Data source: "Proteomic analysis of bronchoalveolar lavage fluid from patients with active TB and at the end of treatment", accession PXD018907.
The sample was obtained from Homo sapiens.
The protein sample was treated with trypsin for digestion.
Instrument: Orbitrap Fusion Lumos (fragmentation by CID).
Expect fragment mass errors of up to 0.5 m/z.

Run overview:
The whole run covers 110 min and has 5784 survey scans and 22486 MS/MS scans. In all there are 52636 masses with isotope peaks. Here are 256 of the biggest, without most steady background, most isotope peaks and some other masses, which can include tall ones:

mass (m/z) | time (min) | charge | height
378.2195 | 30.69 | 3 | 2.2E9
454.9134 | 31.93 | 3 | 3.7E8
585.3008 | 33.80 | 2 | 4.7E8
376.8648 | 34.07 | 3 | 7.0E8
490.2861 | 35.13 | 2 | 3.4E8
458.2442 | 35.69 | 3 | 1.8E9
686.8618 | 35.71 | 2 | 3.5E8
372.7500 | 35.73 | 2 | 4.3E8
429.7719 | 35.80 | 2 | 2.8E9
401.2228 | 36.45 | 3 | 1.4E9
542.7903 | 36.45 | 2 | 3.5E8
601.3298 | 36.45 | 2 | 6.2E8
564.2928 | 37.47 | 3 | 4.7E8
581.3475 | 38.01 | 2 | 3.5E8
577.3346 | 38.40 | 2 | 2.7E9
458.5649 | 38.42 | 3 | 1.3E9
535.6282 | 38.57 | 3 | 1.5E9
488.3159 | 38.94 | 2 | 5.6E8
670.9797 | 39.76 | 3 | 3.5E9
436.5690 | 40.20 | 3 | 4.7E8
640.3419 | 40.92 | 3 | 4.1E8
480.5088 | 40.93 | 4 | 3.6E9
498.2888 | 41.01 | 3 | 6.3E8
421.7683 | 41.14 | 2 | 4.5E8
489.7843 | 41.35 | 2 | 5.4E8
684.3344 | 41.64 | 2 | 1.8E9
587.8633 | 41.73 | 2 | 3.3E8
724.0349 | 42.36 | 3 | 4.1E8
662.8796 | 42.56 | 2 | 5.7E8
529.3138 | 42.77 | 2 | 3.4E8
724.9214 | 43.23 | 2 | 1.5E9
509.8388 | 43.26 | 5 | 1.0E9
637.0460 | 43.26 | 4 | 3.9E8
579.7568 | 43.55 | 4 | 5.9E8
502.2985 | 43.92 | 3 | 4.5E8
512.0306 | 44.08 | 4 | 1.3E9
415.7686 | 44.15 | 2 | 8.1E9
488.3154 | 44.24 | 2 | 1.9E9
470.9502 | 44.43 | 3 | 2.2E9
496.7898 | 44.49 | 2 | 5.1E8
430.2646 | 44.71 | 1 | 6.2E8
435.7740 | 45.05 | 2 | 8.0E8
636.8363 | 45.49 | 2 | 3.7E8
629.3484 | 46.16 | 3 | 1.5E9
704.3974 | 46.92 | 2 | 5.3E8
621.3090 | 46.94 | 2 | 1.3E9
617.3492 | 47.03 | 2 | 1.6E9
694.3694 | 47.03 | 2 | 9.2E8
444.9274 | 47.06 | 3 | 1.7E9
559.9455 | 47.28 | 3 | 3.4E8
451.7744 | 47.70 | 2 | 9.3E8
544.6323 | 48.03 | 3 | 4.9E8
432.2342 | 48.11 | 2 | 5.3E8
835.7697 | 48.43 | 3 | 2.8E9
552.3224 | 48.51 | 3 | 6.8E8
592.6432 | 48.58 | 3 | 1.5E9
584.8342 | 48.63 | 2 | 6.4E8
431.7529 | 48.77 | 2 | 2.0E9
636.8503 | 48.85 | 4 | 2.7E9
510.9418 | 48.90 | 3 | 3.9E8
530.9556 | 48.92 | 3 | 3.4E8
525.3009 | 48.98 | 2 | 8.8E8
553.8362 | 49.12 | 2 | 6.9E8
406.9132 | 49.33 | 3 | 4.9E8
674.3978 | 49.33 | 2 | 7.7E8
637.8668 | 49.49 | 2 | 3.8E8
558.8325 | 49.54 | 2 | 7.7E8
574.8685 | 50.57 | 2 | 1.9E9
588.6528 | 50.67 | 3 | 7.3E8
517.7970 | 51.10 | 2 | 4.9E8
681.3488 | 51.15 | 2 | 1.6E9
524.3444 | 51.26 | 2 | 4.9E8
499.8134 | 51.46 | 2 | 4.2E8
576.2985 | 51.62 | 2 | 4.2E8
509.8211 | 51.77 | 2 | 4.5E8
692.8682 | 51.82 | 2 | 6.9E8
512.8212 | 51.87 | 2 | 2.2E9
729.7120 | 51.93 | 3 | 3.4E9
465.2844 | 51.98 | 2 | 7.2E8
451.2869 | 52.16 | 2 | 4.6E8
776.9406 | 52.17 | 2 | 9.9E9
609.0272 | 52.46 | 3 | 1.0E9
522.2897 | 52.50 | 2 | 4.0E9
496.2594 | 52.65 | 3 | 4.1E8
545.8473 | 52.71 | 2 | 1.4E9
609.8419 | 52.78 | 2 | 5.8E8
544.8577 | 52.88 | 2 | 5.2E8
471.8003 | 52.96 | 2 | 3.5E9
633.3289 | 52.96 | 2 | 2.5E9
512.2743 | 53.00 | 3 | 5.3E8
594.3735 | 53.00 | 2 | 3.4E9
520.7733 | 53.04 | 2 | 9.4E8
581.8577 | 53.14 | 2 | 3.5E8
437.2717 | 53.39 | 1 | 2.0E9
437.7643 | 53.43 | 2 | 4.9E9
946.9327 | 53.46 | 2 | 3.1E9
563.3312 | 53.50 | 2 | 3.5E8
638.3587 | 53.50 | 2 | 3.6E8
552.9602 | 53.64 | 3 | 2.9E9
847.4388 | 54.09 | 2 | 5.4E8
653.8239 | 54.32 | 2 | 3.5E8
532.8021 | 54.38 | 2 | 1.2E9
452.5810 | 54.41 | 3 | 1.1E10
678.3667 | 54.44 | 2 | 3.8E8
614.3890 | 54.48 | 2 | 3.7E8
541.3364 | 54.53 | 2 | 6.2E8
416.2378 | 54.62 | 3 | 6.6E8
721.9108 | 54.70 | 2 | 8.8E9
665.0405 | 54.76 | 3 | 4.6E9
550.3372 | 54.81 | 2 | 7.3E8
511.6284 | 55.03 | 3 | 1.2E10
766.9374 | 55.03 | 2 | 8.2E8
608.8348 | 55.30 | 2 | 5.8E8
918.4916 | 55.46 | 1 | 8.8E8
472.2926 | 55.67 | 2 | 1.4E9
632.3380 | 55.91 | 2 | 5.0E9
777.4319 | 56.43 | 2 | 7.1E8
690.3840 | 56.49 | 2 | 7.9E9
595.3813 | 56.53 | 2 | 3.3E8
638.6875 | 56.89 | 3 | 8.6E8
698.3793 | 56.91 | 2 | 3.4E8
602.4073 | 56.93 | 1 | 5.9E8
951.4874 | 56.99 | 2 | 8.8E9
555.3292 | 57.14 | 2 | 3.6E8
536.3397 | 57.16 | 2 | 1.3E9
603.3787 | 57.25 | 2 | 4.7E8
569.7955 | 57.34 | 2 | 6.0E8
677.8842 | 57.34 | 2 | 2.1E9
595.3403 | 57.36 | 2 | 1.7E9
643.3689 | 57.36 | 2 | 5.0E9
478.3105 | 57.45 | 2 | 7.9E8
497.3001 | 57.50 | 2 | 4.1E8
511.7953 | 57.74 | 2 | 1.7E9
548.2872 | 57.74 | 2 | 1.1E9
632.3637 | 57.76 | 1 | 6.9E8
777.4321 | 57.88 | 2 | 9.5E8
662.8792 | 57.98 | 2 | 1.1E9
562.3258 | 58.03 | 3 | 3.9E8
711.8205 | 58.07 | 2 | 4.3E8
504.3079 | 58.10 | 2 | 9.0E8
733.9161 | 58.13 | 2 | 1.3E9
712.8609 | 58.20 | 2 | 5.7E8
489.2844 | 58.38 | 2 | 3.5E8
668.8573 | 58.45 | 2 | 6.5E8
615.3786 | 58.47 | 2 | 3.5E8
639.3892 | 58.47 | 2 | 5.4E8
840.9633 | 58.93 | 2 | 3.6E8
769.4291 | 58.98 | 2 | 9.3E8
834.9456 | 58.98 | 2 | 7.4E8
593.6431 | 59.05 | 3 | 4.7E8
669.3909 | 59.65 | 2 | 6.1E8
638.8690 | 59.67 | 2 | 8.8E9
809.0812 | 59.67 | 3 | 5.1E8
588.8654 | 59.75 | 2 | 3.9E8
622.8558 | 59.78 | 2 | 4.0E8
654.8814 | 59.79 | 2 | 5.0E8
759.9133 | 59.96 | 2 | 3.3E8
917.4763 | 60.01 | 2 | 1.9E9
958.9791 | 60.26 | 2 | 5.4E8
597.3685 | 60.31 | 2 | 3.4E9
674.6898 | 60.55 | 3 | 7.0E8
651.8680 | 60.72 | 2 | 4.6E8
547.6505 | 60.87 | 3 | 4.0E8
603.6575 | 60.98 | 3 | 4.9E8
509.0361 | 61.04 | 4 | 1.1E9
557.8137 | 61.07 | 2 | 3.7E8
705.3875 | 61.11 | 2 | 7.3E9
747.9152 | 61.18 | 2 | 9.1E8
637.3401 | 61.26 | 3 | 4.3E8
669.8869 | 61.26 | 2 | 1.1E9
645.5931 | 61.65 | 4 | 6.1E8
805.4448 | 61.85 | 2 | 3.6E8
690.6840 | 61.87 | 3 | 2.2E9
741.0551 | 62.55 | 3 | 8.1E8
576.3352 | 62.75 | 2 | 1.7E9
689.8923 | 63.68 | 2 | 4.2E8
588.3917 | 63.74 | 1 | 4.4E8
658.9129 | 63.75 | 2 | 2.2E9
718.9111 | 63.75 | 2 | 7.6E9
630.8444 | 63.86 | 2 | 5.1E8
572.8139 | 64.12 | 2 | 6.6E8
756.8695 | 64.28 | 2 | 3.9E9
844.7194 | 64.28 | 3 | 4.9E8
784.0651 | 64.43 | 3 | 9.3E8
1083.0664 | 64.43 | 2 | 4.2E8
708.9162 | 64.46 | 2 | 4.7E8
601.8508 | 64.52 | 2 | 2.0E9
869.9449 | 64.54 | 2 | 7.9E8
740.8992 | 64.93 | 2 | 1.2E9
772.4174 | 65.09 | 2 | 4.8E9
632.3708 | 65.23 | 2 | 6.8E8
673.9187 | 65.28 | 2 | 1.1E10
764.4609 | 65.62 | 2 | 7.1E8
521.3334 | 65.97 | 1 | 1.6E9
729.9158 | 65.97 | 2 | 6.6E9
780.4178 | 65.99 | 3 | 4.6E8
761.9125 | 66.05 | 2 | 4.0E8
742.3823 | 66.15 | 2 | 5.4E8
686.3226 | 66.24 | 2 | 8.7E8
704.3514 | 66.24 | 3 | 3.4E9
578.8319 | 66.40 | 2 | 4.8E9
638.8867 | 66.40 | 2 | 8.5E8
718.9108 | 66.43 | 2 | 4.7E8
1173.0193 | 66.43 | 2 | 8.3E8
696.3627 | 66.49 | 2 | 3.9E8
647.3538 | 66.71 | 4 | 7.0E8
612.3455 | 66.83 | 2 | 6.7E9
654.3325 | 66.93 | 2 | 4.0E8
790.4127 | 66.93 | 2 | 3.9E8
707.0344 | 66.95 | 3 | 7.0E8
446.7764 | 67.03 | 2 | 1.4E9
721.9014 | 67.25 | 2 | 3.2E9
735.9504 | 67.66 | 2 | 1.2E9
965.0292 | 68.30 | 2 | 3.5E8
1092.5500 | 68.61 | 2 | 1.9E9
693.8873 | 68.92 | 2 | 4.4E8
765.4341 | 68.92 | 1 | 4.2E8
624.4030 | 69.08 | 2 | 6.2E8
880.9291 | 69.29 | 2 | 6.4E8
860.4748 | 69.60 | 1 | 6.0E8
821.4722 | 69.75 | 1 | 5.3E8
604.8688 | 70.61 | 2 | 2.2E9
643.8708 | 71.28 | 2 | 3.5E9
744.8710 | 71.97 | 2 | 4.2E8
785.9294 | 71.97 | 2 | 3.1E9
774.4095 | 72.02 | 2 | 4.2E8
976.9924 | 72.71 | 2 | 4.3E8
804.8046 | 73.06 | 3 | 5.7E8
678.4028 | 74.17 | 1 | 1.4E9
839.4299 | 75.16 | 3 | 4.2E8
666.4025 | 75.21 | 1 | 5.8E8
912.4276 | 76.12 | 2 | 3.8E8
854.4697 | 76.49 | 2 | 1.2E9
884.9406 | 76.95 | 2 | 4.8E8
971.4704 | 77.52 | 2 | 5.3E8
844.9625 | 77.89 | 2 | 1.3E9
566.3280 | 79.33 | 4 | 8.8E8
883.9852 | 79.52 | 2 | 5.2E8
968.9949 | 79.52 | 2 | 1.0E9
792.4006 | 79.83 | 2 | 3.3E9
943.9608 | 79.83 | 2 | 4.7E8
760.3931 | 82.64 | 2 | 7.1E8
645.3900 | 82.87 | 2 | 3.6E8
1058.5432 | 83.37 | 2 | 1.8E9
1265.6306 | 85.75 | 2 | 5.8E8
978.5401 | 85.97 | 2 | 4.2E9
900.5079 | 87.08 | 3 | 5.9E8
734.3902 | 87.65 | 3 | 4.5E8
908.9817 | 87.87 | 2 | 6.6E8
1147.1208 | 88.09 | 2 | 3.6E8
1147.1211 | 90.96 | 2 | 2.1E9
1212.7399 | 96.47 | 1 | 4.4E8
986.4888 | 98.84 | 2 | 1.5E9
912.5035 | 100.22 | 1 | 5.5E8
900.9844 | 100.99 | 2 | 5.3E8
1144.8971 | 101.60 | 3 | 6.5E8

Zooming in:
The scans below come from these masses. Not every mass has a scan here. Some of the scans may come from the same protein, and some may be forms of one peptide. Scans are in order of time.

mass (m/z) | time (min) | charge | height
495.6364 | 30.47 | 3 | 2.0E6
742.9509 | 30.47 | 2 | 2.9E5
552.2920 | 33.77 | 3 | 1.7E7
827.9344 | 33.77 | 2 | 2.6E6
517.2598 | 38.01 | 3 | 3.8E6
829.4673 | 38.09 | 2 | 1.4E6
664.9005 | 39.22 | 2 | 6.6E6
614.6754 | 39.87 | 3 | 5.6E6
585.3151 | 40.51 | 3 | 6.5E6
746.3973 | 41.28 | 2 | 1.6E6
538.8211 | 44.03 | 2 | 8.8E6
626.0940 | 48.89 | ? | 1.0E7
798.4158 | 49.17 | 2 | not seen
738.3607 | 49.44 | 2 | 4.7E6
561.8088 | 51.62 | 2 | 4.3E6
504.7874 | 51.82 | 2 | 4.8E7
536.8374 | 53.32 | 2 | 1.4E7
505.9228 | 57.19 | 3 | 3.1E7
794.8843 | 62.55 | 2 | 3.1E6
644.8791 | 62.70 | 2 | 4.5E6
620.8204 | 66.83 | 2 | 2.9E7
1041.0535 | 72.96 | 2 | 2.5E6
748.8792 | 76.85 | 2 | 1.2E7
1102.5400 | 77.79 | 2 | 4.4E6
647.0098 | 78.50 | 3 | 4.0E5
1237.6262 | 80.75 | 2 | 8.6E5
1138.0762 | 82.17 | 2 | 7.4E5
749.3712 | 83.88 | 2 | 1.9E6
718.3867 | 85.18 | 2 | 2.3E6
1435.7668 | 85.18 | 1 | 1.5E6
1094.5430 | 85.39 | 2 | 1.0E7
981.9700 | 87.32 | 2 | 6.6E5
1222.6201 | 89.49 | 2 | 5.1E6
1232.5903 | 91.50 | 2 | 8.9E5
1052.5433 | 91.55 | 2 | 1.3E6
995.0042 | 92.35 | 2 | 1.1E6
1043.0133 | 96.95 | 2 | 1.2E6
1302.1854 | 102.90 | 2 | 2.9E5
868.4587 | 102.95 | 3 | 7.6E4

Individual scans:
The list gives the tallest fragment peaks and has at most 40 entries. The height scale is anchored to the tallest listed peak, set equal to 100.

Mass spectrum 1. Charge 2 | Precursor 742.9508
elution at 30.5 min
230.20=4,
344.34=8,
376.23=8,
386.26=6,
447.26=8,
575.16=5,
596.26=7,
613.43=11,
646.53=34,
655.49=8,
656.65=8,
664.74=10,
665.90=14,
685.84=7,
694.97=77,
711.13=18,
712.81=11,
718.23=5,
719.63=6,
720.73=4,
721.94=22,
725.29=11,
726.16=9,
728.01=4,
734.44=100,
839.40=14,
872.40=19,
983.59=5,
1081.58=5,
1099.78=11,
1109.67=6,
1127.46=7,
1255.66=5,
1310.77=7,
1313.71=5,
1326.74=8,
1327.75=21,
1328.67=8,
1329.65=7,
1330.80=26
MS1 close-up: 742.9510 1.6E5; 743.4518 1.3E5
Labelled peaks:
y1: 376.23
b1: 386.26
y2: 447.26
y3: 575.16
b3-NH3: 596.26
b3: 613.43
y4: 646.53
b5: 839.40
y6: 872.40
y7-NH3: 983.59
y8: 1099.78
b8: 1109.67
Best hit: (+229.16)-RVQPEAQAK(+229.16)
Match probability: 0.99
From: Proteasome activator complex subunit 1 (PSME1, Q06323)

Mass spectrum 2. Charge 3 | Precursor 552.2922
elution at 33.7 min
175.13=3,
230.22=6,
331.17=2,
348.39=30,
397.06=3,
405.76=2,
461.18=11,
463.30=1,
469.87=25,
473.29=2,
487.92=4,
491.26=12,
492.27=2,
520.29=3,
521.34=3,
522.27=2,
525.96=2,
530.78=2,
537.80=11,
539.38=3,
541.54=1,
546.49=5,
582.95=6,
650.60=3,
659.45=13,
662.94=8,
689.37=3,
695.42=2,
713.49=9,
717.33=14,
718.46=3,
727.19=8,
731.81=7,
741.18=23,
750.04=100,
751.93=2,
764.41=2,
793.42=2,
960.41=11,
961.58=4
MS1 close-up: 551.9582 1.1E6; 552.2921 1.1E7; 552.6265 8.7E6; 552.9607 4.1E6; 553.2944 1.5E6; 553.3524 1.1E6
Labelled peaks:
y1: 175.13
b1: 331.17
y3^2+: 348.39
y4^2+: 405.76
y5-H2O^2+ or y5-NH3^2+: 461.18
y5^2+: 469.87
b2: 491.26
b2 13C: 492.27
prec-H2O^3+: 546.49
y7^2+: 582.95
b7^2+: 659.45
y8^2+: 662.94
y3: 695.42
b4: 717.33
b4 13C: 718.46
b8^2+: 741.18
b6: 960.41
b6 13C: 961.58
Best hit: (+229.16)-TC(+57.02)PEQDK(+229.16)YR
Match probability: 0.99
From: Myeloperoxidase (MPO, P05164)

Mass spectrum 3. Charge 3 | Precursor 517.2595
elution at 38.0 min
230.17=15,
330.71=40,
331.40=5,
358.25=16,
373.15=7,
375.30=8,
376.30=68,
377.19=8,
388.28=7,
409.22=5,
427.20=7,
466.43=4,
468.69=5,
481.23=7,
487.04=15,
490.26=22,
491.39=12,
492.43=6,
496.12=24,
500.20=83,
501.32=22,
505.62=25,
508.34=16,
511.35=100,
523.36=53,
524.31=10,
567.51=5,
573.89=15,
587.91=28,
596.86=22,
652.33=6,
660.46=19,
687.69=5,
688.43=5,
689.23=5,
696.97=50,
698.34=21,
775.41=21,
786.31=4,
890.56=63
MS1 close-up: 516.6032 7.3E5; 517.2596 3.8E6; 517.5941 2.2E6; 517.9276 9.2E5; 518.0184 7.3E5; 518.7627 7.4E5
Labelled peaks:
y3^2+: 330.71
b1: 358.25
y1: 376.30
y1 13C: 377.19
a2: 490.26
b2-H2O: 500.20
b2-H2O 13C: 501.32
prec-H2O^3+: 511.35
y2: 523.36
y2 13C: 524.31
b7^2+ or y7-H2O^2+: 587.91
y7^2+: 596.86
y3: 660.46
y4 or b4: 775.41
Best hit: (+229.16)-QC(+57.02)PC(+57.02)DHFK(+229.16)
Match probability: 0.99
From: C-X-C motif chemokine 17 (CXCL17, Q6UXB2)

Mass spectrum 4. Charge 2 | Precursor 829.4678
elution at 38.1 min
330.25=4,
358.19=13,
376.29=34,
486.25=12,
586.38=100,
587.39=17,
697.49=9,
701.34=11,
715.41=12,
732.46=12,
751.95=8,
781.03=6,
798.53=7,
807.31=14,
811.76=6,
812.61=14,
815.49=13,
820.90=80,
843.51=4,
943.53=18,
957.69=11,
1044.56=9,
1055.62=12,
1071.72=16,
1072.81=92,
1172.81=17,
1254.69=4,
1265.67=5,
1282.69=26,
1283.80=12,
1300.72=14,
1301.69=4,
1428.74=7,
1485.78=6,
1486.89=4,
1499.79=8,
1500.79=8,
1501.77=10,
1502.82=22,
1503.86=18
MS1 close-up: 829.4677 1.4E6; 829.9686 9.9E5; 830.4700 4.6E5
Labelled peaks:
a1: 330.25
b1: 358.19
y1: 376.29
b2: 486.25
y3: 586.38
y4-H2O: 697.49
b4: 701.34
y4: 715.41
b5-NH3: 798.53
b5: 815.49
prec-H2O^2+: 820.90
y5: 843.51
b6: 943.53
y6: 957.69
a7: 1044.56
b7-NH3: 1055.62
y7: 1071.72
b7: 1072.81
y8: 1172.81
a9: 1254.69
b9-NH3: 1265.67
b9: 1282.69
b9 13C: 1283.80
y9: 1300.72
y9 13C: 1301.69
Best hit: (+229.16)-QQTNNQEPIK(+229.16)
Match probability: 0.99
From: V-set and immunoglobulin domain-containing protein 4 (VSIG4, Q9Y279)

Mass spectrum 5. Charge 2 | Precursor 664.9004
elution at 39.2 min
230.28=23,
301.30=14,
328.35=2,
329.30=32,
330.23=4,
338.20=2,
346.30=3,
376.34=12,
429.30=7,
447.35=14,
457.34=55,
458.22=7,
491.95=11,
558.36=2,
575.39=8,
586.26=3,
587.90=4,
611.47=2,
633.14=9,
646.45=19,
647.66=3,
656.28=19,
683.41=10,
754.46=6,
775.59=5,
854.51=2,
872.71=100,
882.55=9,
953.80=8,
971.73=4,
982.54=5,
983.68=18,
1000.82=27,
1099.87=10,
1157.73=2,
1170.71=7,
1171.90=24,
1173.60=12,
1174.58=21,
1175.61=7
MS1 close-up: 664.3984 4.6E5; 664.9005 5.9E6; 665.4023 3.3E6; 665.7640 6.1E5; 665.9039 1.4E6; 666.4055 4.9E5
Relative to scan 1, the neutral mass is about 156.10 Da lighter. Recurring here: that scan's y1, y2, y3, y4 and y6. Shifted by that mass: that scan's b3 to 457.34 (b2 here), b5 to 683.41 (b4 here).
Labelled peaks:
a1: 301.30
b1: 329.30
y1: 376.34
y2: 447.35
b2: 457.34
b2 13C: 458.22
y7-H2O^2+: 491.95
y3-NH3: 558.36
y3: 575.39
y4: 646.45
prec-H2O^2+: 656.28
b4: 683.41
b5: 754.46
y5: 775.59
y6: 872.71
b6: 882.55
y7-H2O: 982.54
y7-NH3: 983.68
Best hit: (+229.16)-VQPEAQAK(+229.16)
Match probability: 0.99
From: Proteasome activator complex subunit 1 (PSME1, Q06323)

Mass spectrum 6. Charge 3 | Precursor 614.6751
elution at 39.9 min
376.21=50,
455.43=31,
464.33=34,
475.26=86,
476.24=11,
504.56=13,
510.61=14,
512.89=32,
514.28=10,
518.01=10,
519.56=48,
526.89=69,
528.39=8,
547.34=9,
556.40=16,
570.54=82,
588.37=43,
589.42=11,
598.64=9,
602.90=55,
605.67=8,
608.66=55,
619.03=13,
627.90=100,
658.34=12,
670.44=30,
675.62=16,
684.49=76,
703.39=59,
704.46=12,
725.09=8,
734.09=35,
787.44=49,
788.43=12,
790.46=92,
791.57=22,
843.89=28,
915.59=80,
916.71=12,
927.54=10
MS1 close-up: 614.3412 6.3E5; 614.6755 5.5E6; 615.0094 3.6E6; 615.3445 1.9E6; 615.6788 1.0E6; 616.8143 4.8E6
Labelled peaks:
y1: 376.21
y6^2+: 464.33
y2: 475.26
y2 13C: 476.24
b3: 514.28
b8^2+: 526.89
y7^2+: 528.39
b9^2+: 570.54
y3: 588.37
y3 13C: 589.42
prec-H2O^3+: 608.66
b10^2+: 627.90
b5: 658.34
b11^2+: 684.49
y4: 703.39
y4 13C: 704.46
b12-H2O^2+: 725.09
b12^2+: 734.09
b6: 787.44
b6 13C: 788.43
y5: 790.46
y5 13C: 791.57
y6: 927.54
Best hit: (+229.16)-GQVGSEQHSDIVK(+229.16)
Match probability: 0.99
From: V-set and immunoglobulin domain-containing protein 4 (VSIG4, Q9Y279)

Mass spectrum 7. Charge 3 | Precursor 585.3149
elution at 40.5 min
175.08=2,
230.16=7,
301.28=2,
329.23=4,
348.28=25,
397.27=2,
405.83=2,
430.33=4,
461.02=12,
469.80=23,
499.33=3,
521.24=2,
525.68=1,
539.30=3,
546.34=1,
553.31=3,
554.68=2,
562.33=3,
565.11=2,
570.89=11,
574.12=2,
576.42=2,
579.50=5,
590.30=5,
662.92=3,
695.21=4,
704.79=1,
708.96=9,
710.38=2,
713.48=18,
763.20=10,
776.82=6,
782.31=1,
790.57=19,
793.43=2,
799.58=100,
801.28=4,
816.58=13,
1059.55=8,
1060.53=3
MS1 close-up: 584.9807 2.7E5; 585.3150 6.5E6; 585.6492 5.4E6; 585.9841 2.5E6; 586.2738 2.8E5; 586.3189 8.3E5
Against scan 2, this peptide measures about 99.07 Da heavier. Shared peaks include that scan's y3^2+, y4^2+, y5^2+ and y8^2+. Shifted by that mass, divided by the ion's charge: that scan's b1 to 430.33 (b2 here), b2 to 590.30 (b3 here), b4 to 816.58 (b5 here), b6 to 1059.55 (b7 here), b7^2+ to 708.96 (b8^2+ here).
Labelled peaks:
a1: 301.28
b1: 329.23
y3^2+: 348.28
y4^2+: 405.83
b2: 430.33
y5-H2O^2+: 461.02
y5^2+: 469.80
b7-H2O^2+: 521.24
a3: 562.33
prec-H2O^3+: 579.50
b3: 590.30
y8^2+: 662.92
b8^2+: 708.96
y9^2+: 713.48
b9^2+: 790.57
y4-NH3: 793.43
b5: 816.58
b7: 1059.55
b7 13C: 1060.53
Best hit: (+229.16)-VTC(+57.02)PEQDK(+229.16)YR
Match probability: 0.99
From: Myeloperoxidase (MPO, P05164)

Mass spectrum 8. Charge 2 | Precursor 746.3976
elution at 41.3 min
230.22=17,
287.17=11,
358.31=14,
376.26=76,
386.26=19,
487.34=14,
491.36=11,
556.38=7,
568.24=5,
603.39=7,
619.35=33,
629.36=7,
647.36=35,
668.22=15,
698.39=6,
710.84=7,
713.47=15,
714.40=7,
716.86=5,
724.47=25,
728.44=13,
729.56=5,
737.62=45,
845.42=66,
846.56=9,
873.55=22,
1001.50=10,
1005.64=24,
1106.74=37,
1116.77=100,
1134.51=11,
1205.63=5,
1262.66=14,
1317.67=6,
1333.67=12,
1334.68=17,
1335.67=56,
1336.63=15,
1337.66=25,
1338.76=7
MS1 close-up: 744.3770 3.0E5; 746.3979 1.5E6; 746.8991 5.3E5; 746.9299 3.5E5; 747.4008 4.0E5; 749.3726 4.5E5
Labelled peaks:
b1: 287.17
a2 or y1-H2O: 358.31
y1: 376.26
b2: 386.26
b3: 487.34
y2: 491.36
y8^2+: 603.39
y3: 619.35
b4-H2O: 629.36
b4: 647.36
prec-H2O^2+: 737.62
y5: 845.42
y5 13C: 846.56
b6: 873.55
b7: 1001.50
y6: 1005.64
y7: 1106.74
y8: 1205.63
Best hit: (+229.16)-GVTC(+57.02)PEQDK(+229.16)
Match probability: 0.99
From: Myeloperoxidase (MPO, P05164)

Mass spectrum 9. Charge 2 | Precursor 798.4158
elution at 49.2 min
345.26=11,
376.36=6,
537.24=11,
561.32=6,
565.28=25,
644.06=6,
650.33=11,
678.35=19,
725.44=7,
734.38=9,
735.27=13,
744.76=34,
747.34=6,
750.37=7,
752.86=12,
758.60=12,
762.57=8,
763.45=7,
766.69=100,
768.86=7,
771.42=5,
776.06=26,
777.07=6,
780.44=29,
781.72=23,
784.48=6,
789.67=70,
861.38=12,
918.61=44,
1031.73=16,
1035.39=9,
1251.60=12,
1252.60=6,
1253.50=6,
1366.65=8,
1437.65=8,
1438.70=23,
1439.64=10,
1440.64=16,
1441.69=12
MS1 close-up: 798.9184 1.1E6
Labelled peaks:
b1: 345.26
y1: 376.36
a3: 537.24
b3: 565.28
y3: 650.33
b4: 678.35
b5: 735.27
y4-NH3: 747.34
prec-H2O^2+: 789.67
y5: 861.38
y6: 918.61
y7: 1031.73
y9: 1251.60
y9 13C: 1252.60
Best hit: (+229.16)-DGYIGPNC(+57.02)NK(+229.16)
Match probability: 0.99
From: Multiple epidermal growth factor-like domains protein 9 (MEGF9, Q9H1U4)

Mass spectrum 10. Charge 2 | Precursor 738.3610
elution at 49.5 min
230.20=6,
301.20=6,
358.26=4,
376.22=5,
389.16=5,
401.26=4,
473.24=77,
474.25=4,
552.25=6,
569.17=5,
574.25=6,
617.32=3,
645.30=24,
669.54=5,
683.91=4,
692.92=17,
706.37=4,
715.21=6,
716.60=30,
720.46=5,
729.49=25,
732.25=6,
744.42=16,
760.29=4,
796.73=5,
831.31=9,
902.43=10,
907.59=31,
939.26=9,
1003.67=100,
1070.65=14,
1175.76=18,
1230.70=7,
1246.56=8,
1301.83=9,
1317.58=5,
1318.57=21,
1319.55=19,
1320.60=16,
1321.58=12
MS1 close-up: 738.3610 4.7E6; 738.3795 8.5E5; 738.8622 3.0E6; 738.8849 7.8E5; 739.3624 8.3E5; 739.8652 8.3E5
Labelled peaks:
b1: 301.20
b2: 358.26
y3-NH3: 389.16
b3: 473.24
b3 13C: 474.25
y4-NH3: 552.25
y4: 569.17
b4: 574.25
a5: 617.32
b5: 645.30
y5-NH3: 715.21
prec-H2O^2+: 729.49
y5: 732.25
b6: 744.42
y6: 831.31
y7: 902.43
b7: 907.59
y8: 1003.67
b8: 1070.65
y10: 1175.76
b9: 1230.70
b10: 1301.83
Best hit: (+229.16)-AGDTAVYYC(+57.02)AR
Match probability: 0.99
From: Immunoglobulin heavy variable 3-13 (IGHV3-13, P01766)

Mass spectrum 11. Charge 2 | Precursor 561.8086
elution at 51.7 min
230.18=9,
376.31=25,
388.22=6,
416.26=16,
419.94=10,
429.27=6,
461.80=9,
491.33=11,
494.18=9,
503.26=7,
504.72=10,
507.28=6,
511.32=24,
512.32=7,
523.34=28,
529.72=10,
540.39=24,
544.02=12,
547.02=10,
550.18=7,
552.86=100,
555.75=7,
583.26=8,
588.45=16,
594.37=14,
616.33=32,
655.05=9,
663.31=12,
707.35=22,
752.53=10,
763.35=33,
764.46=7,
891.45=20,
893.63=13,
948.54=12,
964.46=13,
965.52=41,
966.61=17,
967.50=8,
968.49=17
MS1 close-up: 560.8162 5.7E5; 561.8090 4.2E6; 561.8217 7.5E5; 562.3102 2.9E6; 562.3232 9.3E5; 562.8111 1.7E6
Labelled peaks:
a2: 388.22
b2: 416.26
b3: 503.26
y4: 507.28
prec-H2O^2+: 552.86
b4: 616.33
y6: 707.35
b5: 763.35
b5 13C: 764.46
b6: 891.45
b7: 948.54
Best hit: (+229.16)-GESLFQGR
Match probability: 0.99
From: Tumor-associated calcium signal transducer 2 (TACSTD2, P09758)

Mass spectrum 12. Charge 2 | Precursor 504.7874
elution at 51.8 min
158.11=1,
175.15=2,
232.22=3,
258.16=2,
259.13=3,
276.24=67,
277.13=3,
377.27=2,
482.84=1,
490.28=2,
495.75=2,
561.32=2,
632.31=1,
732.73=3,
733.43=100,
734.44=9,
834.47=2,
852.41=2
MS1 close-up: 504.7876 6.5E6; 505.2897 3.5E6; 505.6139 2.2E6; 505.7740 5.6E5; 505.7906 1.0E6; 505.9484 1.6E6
Labelled peaks:
y1-NH3: 158.11
y1: 175.15
y2-H2O: 258.16
y2-NH3: 259.13
y2: 276.24
b1: 377.27
b2: 490.28
b5: 733.43
b5 13C: 734.44
b6: 834.47
Best hit: (+229.16)-FLAGDTR
Match probability: 0.98
From: Myeloperoxidase (MPO, P05164) (or a close relative)

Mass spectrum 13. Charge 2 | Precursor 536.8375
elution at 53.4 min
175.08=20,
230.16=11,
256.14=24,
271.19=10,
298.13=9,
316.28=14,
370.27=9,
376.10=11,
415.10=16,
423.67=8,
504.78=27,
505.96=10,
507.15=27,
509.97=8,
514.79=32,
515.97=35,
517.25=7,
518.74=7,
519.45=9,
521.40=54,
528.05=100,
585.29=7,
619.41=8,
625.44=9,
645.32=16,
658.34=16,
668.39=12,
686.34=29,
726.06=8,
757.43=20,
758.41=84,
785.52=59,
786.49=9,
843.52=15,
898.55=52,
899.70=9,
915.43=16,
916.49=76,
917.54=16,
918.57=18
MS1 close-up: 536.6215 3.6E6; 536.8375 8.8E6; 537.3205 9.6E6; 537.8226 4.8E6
Labelled peaks:
y1: 175.08
y2-NH3: 271.19
y3-NH3: 370.27
b2: 415.10
prec-H2O^2+: 528.05
b4: 585.29
y6: 658.34
b5-H2O: 668.39
b5: 686.34
a6: 757.43
b6: 785.52
b7: 898.55
b7 13C: 899.70
Best hit: (+229.16)-GQLGTVLR
Match probability: 0.99
From: Myeloperoxidase (MPO, P05164)

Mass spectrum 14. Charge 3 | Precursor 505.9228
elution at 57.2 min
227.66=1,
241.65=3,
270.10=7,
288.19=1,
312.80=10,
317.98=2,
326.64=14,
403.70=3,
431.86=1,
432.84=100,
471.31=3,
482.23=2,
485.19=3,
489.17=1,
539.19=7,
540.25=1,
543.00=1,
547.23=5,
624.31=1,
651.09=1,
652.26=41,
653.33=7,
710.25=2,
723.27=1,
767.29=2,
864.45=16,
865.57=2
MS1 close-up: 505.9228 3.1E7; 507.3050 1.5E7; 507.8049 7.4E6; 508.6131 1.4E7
Labelled peaks:
b2^2+: 241.65
b3^2+: 270.10
b4^2+: 326.64
b6^2+: 403.70
y7^2+: 432.84
b2: 482.23
b7^2+: 485.19
b3: 539.19
b3 13C: 540.25
y4: 547.23
b4: 652.26
b4 13C: 653.33
y5: 710.25
y6: 767.29
y7: 864.45
y7 13C: 865.57
Best hit: (+229.16)-DHGLPGYN(+0.98)AWR
Match probability: 0.99
From: Myeloperoxidase (MPO, P05164) (or a close relative)

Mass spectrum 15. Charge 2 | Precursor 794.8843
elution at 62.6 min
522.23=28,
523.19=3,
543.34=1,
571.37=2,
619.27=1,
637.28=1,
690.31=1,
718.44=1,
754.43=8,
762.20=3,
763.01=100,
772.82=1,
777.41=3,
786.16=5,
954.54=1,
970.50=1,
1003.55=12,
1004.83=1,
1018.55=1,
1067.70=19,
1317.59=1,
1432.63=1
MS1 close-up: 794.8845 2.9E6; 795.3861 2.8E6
Labelled peaks:
y4: 522.23
y4 13C: 523.19
a3: 543.34
b3: 571.37
y5-H2O: 619.27
b4: 718.44
prec-H2O^2+: 786.16
b7: 1067.70
b9: 1317.59
Best hit: (+229.16)-NNIFM(+15.99)SN(+0.98)SYPR
Match probability: 0.98
From: Myeloperoxidase (MPO, P05164)

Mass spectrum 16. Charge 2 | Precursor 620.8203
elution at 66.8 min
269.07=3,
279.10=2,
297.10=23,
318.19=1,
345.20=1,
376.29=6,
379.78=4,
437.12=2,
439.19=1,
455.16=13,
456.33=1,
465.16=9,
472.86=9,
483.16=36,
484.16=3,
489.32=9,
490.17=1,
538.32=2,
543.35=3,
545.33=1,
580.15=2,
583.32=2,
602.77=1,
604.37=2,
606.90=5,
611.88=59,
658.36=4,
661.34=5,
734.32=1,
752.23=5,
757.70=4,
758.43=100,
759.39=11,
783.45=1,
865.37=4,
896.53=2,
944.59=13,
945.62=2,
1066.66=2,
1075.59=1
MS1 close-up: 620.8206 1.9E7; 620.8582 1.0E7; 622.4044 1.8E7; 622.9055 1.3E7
Labelled peaks:
y3: 376.29
y4-H2O: 489.32
y4-H2O 13C: 490.17
prec-H2O^2+: 611.88
b5: 865.37
b7: 1066.66
Best hit: (+229.16)-YPFPMSNR
Match probability: 0.95
From: Phosphatidylcholine transfer protein (PCTP, Q9UKL6)

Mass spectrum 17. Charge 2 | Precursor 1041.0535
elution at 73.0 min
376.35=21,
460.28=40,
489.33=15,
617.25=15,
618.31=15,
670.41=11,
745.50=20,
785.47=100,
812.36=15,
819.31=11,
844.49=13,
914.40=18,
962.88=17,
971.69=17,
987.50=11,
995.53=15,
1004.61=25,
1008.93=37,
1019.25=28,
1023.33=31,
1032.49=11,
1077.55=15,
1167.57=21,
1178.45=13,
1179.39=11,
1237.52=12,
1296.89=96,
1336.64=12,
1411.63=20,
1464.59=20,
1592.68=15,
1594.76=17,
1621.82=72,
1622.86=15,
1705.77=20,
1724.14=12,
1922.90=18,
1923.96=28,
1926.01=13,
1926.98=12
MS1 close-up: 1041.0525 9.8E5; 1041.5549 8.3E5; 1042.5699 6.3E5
Labelled peaks:
y1: 376.35
b2: 460.28
y2: 489.33
y3: 617.25
b4: 670.41
y4: 745.50
b5: 785.47
y5: 844.49
b6: 914.40
y6-NH3: 987.50
y6: 1004.61
b7: 1077.55
y7: 1167.57
b8: 1237.52
y8: 1296.89
b9: 1336.64
y9: 1411.63
b10: 1464.59
b11: 1592.68
y11: 1621.82
y11 13C: 1622.86
b12: 1705.77
Best hit: (+229.16)-TEPIDEYC(+57.02)VQQLK(+229.16)
Match probability: 0.99
From: Heat shock protein HSP 90-beta (HSP90AB1, P08238) (or a close relative)

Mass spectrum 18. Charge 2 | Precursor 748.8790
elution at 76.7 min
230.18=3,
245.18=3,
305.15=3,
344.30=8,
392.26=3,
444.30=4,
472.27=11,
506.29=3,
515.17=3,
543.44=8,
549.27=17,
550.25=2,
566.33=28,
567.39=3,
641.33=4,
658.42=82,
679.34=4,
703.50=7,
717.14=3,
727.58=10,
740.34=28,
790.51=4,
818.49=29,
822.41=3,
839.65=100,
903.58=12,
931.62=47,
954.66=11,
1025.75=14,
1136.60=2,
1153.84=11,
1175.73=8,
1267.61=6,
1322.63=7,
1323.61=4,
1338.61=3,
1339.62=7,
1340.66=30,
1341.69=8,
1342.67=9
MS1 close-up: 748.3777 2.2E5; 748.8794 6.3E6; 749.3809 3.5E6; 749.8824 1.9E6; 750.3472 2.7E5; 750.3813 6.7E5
Labelled peaks:
y2-NH3: 305.15
b1: 344.30
a2: 444.30
b2: 472.27
b3: 543.44
y4-NH3: 549.27
y4-NH3 13C: 550.25
y4: 566.33
y4 13C: 567.39
b4-NH3: 641.33
b4: 658.42
y5: 679.34
a5: 790.51
b5: 818.49
y6-NH3: 822.41
y6: 839.65
a6: 903.58
b6: 931.62
y7: 954.66
y8: 1025.75
y9-NH3: 1136.60
y9: 1153.84
b8: 1175.73
b9: 1322.63
b9 13C: 1323.61
Best hit: (+229.16)-NQADC(+57.02)IPFFR
Match probability: 0.99
From: Myeloperoxidase (MPO, P05164)

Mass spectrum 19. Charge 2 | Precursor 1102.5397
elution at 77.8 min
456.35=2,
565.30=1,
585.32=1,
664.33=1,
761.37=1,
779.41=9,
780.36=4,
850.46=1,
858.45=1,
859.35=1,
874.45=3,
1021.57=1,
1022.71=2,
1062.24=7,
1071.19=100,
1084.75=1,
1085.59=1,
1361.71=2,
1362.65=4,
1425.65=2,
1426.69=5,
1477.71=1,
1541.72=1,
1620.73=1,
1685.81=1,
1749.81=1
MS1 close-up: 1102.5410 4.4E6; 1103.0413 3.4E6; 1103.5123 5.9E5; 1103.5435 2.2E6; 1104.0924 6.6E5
Labelled peaks:
y4: 456.35
b3: 565.30
y5: 585.32
b5-H2O: 761.37
b5: 779.41
b5 13C: 780.36
b6: 850.46
y8: 858.45
y13: 1425.65
Best hit: (+229.16)-TSFVDASM(+15.99)VYGSEEPLAR
Match probability: 0.90
From: Myeloperoxidase (MPO, P05164)

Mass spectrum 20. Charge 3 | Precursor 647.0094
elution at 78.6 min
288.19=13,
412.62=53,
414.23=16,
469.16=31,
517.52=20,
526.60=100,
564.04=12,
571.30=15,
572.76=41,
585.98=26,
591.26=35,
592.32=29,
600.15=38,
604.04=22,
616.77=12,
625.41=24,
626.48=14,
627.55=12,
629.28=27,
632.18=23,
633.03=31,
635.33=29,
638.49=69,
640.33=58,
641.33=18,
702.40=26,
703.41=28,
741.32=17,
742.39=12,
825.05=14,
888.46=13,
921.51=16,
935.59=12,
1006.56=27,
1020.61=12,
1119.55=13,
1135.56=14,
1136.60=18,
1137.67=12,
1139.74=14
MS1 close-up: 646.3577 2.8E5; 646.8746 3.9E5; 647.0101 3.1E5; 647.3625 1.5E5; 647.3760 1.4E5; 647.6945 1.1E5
Labelled peaks:
b5^2+: 412.62
y4: 414.23
b6^2+: 469.16
b7-H2O^2+: 517.52
b7^2+: 526.60
b3: 571.30
b8^2+: 600.15
y11^2+: 616.77
y6: 640.33
y6 13C: 641.33
y7: 741.32
y8: 888.46
Best hit: (+229.16)-LLDHDLDFTPEPAAR
Match probability: 0.99
From: Myeloperoxidase (MPO, P05164)

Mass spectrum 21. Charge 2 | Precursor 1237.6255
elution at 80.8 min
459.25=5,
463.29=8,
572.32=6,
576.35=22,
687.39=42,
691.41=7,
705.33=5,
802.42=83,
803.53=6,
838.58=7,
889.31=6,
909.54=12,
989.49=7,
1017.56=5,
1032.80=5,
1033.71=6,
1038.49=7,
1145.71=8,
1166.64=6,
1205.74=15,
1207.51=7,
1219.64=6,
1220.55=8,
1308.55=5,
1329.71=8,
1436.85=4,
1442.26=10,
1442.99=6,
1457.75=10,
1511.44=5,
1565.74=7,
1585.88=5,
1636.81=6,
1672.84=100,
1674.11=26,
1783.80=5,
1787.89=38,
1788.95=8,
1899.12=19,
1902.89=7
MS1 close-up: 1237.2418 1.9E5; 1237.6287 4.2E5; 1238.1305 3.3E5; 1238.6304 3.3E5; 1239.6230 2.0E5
Labelled peaks:
b2: 459.25
y2: 463.29
b3: 572.32
y3: 576.35
b4: 687.39
y4: 691.41
b5: 802.42
b5 13C: 803.53
y5: 838.58
b6: 889.31
y6: 909.54
a7: 989.49
b7: 1017.56
y7: 1038.49
b9: 1145.71
y8: 1166.64
b10: 1308.55
y9: 1329.71
b11: 1436.85
y11: 1457.75
b12: 1565.74
y12: 1585.88
b13: 1636.81
y13: 1672.84
b14: 1783.80
y14: 1787.89
y14 13C: 1788.95
y15: 1902.89
Best hit: (+229.16)-QTIDN(+0.98)SQGAYQEAFDISK(+229.16)
Match probability: 0.98
From: 14-3-3 protein theta (YWHAQ, P27348)

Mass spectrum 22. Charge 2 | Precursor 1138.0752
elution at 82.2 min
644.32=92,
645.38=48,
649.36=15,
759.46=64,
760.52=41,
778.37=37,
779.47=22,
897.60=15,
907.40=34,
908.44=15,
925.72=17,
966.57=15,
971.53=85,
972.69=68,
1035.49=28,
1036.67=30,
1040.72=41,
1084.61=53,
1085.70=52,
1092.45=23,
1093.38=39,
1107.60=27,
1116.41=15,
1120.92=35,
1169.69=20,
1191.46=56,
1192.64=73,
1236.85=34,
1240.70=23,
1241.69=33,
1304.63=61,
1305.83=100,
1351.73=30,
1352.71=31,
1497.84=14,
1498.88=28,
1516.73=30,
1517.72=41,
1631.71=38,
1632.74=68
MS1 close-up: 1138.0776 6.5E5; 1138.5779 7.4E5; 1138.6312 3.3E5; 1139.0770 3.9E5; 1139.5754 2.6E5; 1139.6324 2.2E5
Labelled peaks:
y6: 644.32
y6 13C: 645.38
b4: 649.36
y7: 759.46
y7 13C: 760.52
b5: 778.37
b5 13C: 779.47
b6: 907.40
b6 13C: 908.44
y9: 971.53
b7: 1035.49
y10: 1084.61
b8: 1092.45
b9: 1191.46
y12: 1240.70
b10: 1304.63
y14: 1497.84
b12: 1516.73
b13: 1631.71
Best hit: (+229.16)-SC(+57.02)TAEEQGVLPDDLSGVIR
Match probability: 0.99
From: Guanine nucleotide-binding protein G(i) subunit alpha-2 (GNAI2, P04899)

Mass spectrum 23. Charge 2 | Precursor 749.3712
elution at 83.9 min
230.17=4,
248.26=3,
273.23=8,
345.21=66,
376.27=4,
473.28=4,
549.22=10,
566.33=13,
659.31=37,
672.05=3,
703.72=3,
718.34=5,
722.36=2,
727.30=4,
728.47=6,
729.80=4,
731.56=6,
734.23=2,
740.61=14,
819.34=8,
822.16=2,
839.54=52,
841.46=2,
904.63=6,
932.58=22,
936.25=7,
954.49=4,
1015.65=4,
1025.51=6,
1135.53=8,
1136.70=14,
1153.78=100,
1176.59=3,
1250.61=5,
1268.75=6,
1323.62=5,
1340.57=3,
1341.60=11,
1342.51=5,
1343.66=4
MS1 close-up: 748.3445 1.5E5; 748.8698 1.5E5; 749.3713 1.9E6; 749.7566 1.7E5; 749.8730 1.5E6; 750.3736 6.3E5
Relative to scan 18, this peptide measures about 0.98 Da heavier. Shared peaks include scan 18's y4, y6, y7, y8 and y9.
Labelled peaks:
b1: 345.21
b2: 473.28
y4-NH3: 549.22
y4: 566.33
b4: 659.31
prec-H2O^2+: 740.61
b5: 819.34
y6: 839.54
b6: 932.58
y7: 954.49
y8: 1025.51
y9-H2O: 1135.53
y9: 1153.78
b8: 1176.59
b9: 1323.62
Best hit: (+229.16)-N(+0.98)QADC(+57.02)IPFFR
Match probability: 0.99
From: Myeloperoxidase (MPO, P05164)

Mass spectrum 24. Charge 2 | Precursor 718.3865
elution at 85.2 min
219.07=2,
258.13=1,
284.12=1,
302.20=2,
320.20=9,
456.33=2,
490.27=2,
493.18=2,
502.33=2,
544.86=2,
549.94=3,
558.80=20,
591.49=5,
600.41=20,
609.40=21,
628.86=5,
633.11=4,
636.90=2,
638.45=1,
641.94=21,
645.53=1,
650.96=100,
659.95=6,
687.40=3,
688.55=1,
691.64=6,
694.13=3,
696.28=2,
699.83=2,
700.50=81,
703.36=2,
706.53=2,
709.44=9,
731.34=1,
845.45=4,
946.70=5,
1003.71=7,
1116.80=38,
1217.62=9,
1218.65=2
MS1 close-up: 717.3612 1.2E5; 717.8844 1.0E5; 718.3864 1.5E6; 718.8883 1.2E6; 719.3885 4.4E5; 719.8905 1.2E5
Labelled peaks:
y2: 219.07
y3-H2O: 302.20
y3: 320.20
b2: 456.33
y6: 591.49
y7-H2O: 687.40
prec-H2O^2+: 709.44
b5: 845.45
b6: 946.70
b7: 1003.71
b8: 1116.80
b9: 1217.62
b9 13C: 1218.65
Best hit: (+229.16)-IIC(+57.02)DNTGITTV
Match probability: 0.99
From: Myeloperoxidase (MPO, P05164) (or a close relative)

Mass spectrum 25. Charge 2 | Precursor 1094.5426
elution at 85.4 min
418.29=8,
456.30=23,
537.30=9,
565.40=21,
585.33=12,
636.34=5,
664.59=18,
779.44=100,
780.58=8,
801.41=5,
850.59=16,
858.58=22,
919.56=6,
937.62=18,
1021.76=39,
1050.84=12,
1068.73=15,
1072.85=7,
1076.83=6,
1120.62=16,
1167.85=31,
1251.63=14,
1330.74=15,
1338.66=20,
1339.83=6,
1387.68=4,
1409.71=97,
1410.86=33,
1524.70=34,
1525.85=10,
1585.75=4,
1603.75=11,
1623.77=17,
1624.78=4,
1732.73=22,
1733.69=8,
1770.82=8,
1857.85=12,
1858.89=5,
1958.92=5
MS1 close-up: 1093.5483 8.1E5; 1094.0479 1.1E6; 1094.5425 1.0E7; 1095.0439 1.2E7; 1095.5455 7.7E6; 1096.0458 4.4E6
Relative to scan 19, the neutral mass is about 15.99 Da lighter. Recurring here: scan 19's b3, b5, b6, y4, y5 and y8. Moved by the same mass: that scan's y13 to 1409.71.
Labelled peaks:
b2: 418.29
y4: 456.30
a3: 537.30
b3: 565.40
y5: 585.33
a4: 636.34
b4: 664.59
b5: 779.44
b5 13C: 780.58
y7: 801.41
b6: 850.59
y8: 858.58
b7-H2O: 919.56
b7: 937.62
y9: 1021.76
b8: 1068.73
y10: 1120.62
y11: 1251.63
b10: 1330.74
y12: 1338.66
y12 13C: 1339.83
b11: 1387.68
y13: 1409.71
y13 13C: 1410.86
y14: 1524.70
y14 13C: 1525.85
b13-H2O: 1585.75
b13: 1603.75
y15: 1623.77
y15 13C: 1624.78
b14: 1732.73
b14 13C: 1733.69
y16: 1770.82
y17: 1857.85
y17 13C: 1858.89
Best hit: (+229.16)-TSFVDASMVYGSEEPLAR
Match probability: 0.99
From: Myeloperoxidase (MPO, P05164)

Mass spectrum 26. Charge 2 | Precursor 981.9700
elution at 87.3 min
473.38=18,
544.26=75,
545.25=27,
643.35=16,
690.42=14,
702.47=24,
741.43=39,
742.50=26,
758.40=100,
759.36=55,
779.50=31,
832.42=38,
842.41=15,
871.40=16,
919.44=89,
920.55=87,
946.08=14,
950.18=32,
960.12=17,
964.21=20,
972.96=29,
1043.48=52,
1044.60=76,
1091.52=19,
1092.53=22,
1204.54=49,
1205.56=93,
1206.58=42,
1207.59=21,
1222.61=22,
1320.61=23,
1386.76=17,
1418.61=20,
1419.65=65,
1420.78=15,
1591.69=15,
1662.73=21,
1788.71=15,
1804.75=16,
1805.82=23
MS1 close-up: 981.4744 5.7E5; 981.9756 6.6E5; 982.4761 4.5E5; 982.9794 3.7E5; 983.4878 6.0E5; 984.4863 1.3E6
Labelled peaks: none
Best hit: no peptide assigned

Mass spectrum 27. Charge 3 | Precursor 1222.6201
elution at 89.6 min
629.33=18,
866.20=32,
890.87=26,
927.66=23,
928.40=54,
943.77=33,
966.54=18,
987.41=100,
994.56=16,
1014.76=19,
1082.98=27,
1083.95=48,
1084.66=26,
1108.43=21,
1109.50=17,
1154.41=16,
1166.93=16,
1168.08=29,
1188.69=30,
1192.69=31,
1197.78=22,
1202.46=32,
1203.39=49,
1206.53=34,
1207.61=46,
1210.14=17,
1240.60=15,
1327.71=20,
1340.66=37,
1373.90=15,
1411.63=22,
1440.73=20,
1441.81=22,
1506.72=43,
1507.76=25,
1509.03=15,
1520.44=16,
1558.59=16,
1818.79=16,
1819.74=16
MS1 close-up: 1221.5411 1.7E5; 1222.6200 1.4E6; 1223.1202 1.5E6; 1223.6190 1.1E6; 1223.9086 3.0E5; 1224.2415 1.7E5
Labelled peaks: none
Best hit: unknown

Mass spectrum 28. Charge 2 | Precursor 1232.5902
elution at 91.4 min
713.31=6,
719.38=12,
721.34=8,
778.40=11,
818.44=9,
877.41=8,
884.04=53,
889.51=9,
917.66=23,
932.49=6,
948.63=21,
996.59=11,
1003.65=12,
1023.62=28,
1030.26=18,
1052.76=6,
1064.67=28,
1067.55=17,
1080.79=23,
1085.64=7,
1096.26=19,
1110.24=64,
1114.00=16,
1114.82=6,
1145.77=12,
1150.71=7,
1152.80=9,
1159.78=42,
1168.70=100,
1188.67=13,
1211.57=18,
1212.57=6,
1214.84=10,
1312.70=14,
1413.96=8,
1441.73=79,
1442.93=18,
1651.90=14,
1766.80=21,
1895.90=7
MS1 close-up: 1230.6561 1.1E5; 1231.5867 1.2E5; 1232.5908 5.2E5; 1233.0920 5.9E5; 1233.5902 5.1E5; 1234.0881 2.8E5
Labelled peaks:
b4: 719.38
b10^2+: 721.34
b5: 818.44
b13^2+: 884.04
a6: 889.51
b6: 917.66
b14^2+: 948.63
y8: 1023.62
b15^2+: 1030.26
a7: 1052.76
b7: 1080.79
b16^2+: 1110.24
b17-H2O^2+: 1150.71
b17^2+: 1159.78
b8: 1211.57
b8 13C: 1212.57
b9: 1312.70
b10: 1441.73
b10 13C: 1442.93
b12: 1651.90
b13: 1766.80
b14: 1895.90
Best hit: (+229.16)-RGFEVVYMTEPIDEYC(+57.02)VQ
Match probability: 0.99
From: Heat shock protein HSP 90-beta (HSP90AB1, P08238)

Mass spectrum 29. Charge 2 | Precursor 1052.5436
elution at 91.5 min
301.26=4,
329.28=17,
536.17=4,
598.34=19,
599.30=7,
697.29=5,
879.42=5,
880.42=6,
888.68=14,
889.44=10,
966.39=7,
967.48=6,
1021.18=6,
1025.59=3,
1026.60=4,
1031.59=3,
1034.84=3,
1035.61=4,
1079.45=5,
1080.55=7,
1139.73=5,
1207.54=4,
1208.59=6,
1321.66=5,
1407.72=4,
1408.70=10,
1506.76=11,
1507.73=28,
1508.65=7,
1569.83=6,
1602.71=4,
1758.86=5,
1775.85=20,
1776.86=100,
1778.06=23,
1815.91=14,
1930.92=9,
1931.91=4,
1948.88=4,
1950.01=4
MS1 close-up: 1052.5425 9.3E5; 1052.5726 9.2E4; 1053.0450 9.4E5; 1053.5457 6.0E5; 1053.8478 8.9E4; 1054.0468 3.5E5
Labelled peaks:
a1: 301.26
b1: 329.28
y4: 536.17
b4: 598.34
b4 13C: 599.30
b5: 697.29
y7: 879.42
y16^2+: 888.68
y8: 966.39
b8: 1025.59
y9: 1079.45
y10: 1207.54
b10-NH3: 1208.59
y12: 1407.72
y13: 1506.76
y16-NH3: 1758.86
y16: 1775.85
Best hit: (+229.16)-VPGDVSLQLSTLEMDDR
Match probability: 0.99
From: V-set and immunoglobulin domain-containing protein 4 (VSIG4, Q9Y279)

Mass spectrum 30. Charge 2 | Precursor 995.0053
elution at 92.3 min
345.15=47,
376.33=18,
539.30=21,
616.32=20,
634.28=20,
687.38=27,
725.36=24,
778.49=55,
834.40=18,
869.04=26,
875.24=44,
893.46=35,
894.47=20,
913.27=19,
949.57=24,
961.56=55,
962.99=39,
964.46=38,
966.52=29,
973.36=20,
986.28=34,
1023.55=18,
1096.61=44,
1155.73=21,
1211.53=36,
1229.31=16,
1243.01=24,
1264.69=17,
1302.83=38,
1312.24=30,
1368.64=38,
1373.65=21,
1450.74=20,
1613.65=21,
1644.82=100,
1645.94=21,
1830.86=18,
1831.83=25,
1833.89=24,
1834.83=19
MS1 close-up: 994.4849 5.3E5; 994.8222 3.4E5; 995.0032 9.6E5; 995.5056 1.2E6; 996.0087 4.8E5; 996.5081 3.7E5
Labelled peaks:
b1: 345.15
y1: 376.33
b4: 616.32
b5: 687.38
y4: 778.49
b6: 834.40
y5: 893.46
y5 13C: 894.47
prec-H2O^2+: 986.28
b8: 1096.61
y7: 1155.73
b9: 1211.53
y8: 1302.83
y9: 1373.65
b12: 1613.65
y12: 1644.82
y12 13C: 1645.94
Best hit: (+229.16)-DTGLAFFDDC(+57.02)IEK(+229.16)
Match probability: 0.99
From: DENN domain-containing protein 4C (DENND4C, Q5VZ89)

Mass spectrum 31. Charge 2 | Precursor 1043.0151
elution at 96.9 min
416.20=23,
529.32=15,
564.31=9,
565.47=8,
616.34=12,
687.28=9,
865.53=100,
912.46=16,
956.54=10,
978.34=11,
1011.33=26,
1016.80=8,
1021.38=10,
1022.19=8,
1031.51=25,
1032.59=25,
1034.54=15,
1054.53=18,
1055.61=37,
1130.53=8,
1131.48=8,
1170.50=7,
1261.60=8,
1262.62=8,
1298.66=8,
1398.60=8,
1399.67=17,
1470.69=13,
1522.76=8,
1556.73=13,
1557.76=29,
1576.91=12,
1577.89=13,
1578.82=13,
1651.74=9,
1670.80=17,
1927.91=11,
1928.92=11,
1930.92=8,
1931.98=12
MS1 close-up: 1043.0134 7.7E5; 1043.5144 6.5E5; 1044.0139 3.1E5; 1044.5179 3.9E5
Labelled peaks:
b2: 416.20
b3: 529.32
y4: 564.31
b4: 616.34
b5: 687.28
b8: 1031.51
y8: 1054.53
b9: 1130.53
b10: 1261.60
y11: 1398.60
y13: 1556.73
y14-H2O: 1651.74
Best hit: (+229.16)-GEISATQDVMMEEIFR
Match probability: 0.99
From: Bleomycin hydrolase (BLMH, Q13867)

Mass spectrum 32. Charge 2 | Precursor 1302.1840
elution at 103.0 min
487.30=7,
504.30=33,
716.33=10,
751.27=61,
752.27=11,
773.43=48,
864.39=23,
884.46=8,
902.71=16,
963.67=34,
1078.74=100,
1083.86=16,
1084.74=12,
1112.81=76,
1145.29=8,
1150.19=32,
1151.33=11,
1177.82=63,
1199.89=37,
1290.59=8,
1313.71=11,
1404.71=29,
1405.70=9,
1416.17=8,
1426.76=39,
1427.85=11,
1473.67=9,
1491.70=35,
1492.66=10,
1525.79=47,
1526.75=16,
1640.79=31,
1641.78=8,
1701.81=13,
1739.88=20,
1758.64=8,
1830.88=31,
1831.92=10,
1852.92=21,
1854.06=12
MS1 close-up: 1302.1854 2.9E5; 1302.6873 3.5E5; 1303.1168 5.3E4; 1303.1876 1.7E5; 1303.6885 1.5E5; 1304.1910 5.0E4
Labelled peaks:
y2-NH3: 487.30
y2: 504.30
y4: 716.33
b5: 751.27
b5 13C: 752.27
y5: 773.43
b6: 864.39
y6-H2O: 884.46
b7: 963.67
b10: 1290.59
y10: 1313.71
b11: 1404.71
b11 13C: 1405.70
y11: 1426.76
y11 13C: 1427.85
b12-H2O: 1473.67
b12: 1491.70
b12 13C: 1492.66
y12: 1525.79
y12 13C: 1526.75
y13: 1640.79
y13 13C: 1641.78
b14: 1701.81
y14: 1739.88
b15: 1830.88
b15 13C: 1831.92
y15: 1852.92
y15 13C: 1854.06
Best hit: (+229.16)-DGYADIVDVLNSPLEGPDQK(+229.16)
Match probability: 0.99
From: Acyl-coenzyme A thioesterase 1 (ACOT1, Q86TX2) (or a close relative)

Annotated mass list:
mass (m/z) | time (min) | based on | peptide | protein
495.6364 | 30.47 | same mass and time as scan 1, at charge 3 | (+229.16)-RVQPEAQAK(+229.16) | PSME1
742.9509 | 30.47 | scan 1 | (+229.16)-RVQPEAQAK(+229.16) | PSME1
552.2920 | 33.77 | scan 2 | (+229.16)-TC(+57.02)PEQDK(+229.16)YR | MPO
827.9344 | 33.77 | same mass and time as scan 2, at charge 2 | (+229.16)-TC(+57.02)PEQDK(+229.16)YR | MPO
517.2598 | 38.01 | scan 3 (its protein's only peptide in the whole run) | (+229.16)-QC(+57.02)PC(+57.02)DHFK(+229.16) | CXCL17 (rests on one peptide)
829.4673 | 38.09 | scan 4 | (+229.16)-QQTNNQEPIK(+229.16) | VSIG4
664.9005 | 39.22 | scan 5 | (+229.16)-VQPEAQAK(+229.16) | PSME1
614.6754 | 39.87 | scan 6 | (+229.16)-GQVGSEQHSDIVK(+229.16) | VSIG4
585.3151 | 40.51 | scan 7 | (+229.16)-VTC(+57.02)PEQDK(+229.16)YR | MPO
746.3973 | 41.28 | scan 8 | (+229.16)-GVTC(+57.02)PEQDK(+229.16) | MPO
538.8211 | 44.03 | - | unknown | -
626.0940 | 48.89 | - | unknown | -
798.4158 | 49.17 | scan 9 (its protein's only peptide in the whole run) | (+229.16)-DGYIGPNC(+57.02)NK(+229.16) | MEGF9 (rests on one peptide)
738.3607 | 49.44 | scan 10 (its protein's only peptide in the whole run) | (+229.16)-AGDTAVYYC(+57.02)AR | IGHV3-13 (rests on one peptide)
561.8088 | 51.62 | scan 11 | (+229.16)-GESLFQGR | TACSTD2
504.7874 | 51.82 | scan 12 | (+229.16)-FLAGDTR | MPO (or a close relative)
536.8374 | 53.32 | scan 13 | (+229.16)-GQLGTVLR | MPO
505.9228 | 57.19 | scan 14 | (+229.16)-DHGLPGYN(+0.98)AWR | MPO (or a close relative)
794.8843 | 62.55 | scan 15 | (+229.16)-NNIFM(+15.99)SN(+0.98)SYPR | MPO
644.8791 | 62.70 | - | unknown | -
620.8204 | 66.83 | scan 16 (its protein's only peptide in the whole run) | (+229.16)-YPFPMSNR | PCTP (rests on one peptide)
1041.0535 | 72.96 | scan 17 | (+229.16)-TEPIDEYC(+57.02)VQQLK(+229.16) | HSP90AB1 (or a close relative)
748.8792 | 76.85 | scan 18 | (+229.16)-NQADC(+57.02)IPFFR | MPO
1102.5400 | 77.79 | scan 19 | (+229.16)-TSFVDASM(+15.99)VYGSEEPLAR | MPO
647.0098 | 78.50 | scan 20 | (+229.16)-LLDHDLDFTPEPAAR | MPO
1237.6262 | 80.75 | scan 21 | (+229.16)-QTIDN(+0.98)SQGAYQEAFDISK(+229.16) | YWHAQ
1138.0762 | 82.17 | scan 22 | (+229.16)-SC(+57.02)TAEEQGVLPDDLSGVIR | GNAI2
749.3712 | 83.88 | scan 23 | (+229.16)-N(+0.98)QADC(+57.02)IPFFR | MPO
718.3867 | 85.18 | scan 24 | (+229.16)-IIC(+57.02)DNTGITTV | MPO (or a close relative)
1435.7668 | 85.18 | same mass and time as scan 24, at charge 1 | (+229.16)-IIC(+57.02)DNTGITTV | MPO (or a close relative)
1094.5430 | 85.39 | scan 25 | (+229.16)-TSFVDASMVYGSEEPLAR | MPO
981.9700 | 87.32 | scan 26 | unknown | -
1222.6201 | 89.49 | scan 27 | unknown | -
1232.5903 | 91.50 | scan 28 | (+229.16)-RGFEVVYMTEPIDEYC(+57.02)VQ | HSP90AB1
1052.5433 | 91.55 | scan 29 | (+229.16)-VPGDVSLQLSTLEMDDR | VSIG4
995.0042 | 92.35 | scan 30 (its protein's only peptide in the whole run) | (+229.16)-DTGLAFFDDC(+57.02)IEK(+229.16) | DENND4C (rests on one peptide)
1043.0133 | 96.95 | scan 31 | (+229.16)-GEISATQDVMMEEIFR | BLMH
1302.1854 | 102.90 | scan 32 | (+229.16)-DGYADIVDVLNSPLEGPDQK(+229.16) | ACOT1 (or a close relative)
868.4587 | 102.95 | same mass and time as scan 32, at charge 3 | (+229.16)-DGYADIVDVLNSPLEGPDQK(+229.16) | ACOT1 (or a close relative)

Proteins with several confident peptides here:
- Scans 1 and 5: 2 peptides of Proteasome activator complex subunit 1 (PSME1, Q06323). These scans cover residues 5-13 of its 249 residues.
- Scans 2, 7, 8, 12, 13, 14, 15, 18, 19, 20, 23, 24 and 25: 11 peptides of Myeloperoxidase (MPO, P05164). These scans cover residues 164-174, 258-272, 305-314, 334-351, 399-405, 593-603, 615-622, 702-712 and 715-725 of its 745 residues. 3 of the peptides could also come from a close relative.
- Scans 4, 6 and 29: 3 peptides of V-set and immunoglobulin domain-containing protein 4 (VSIG4, Q9Y279). These scans cover residues 92-108, 180-189 and 215-227 of its 399 residues.
- Scans 17 and 28: 2 peptides of Heat shock protein HSP 90-beta (HSP90AB1, P08238). These scans cover residues 506-526 of its 724 residues. 1 of the peptides could also come from a close relative.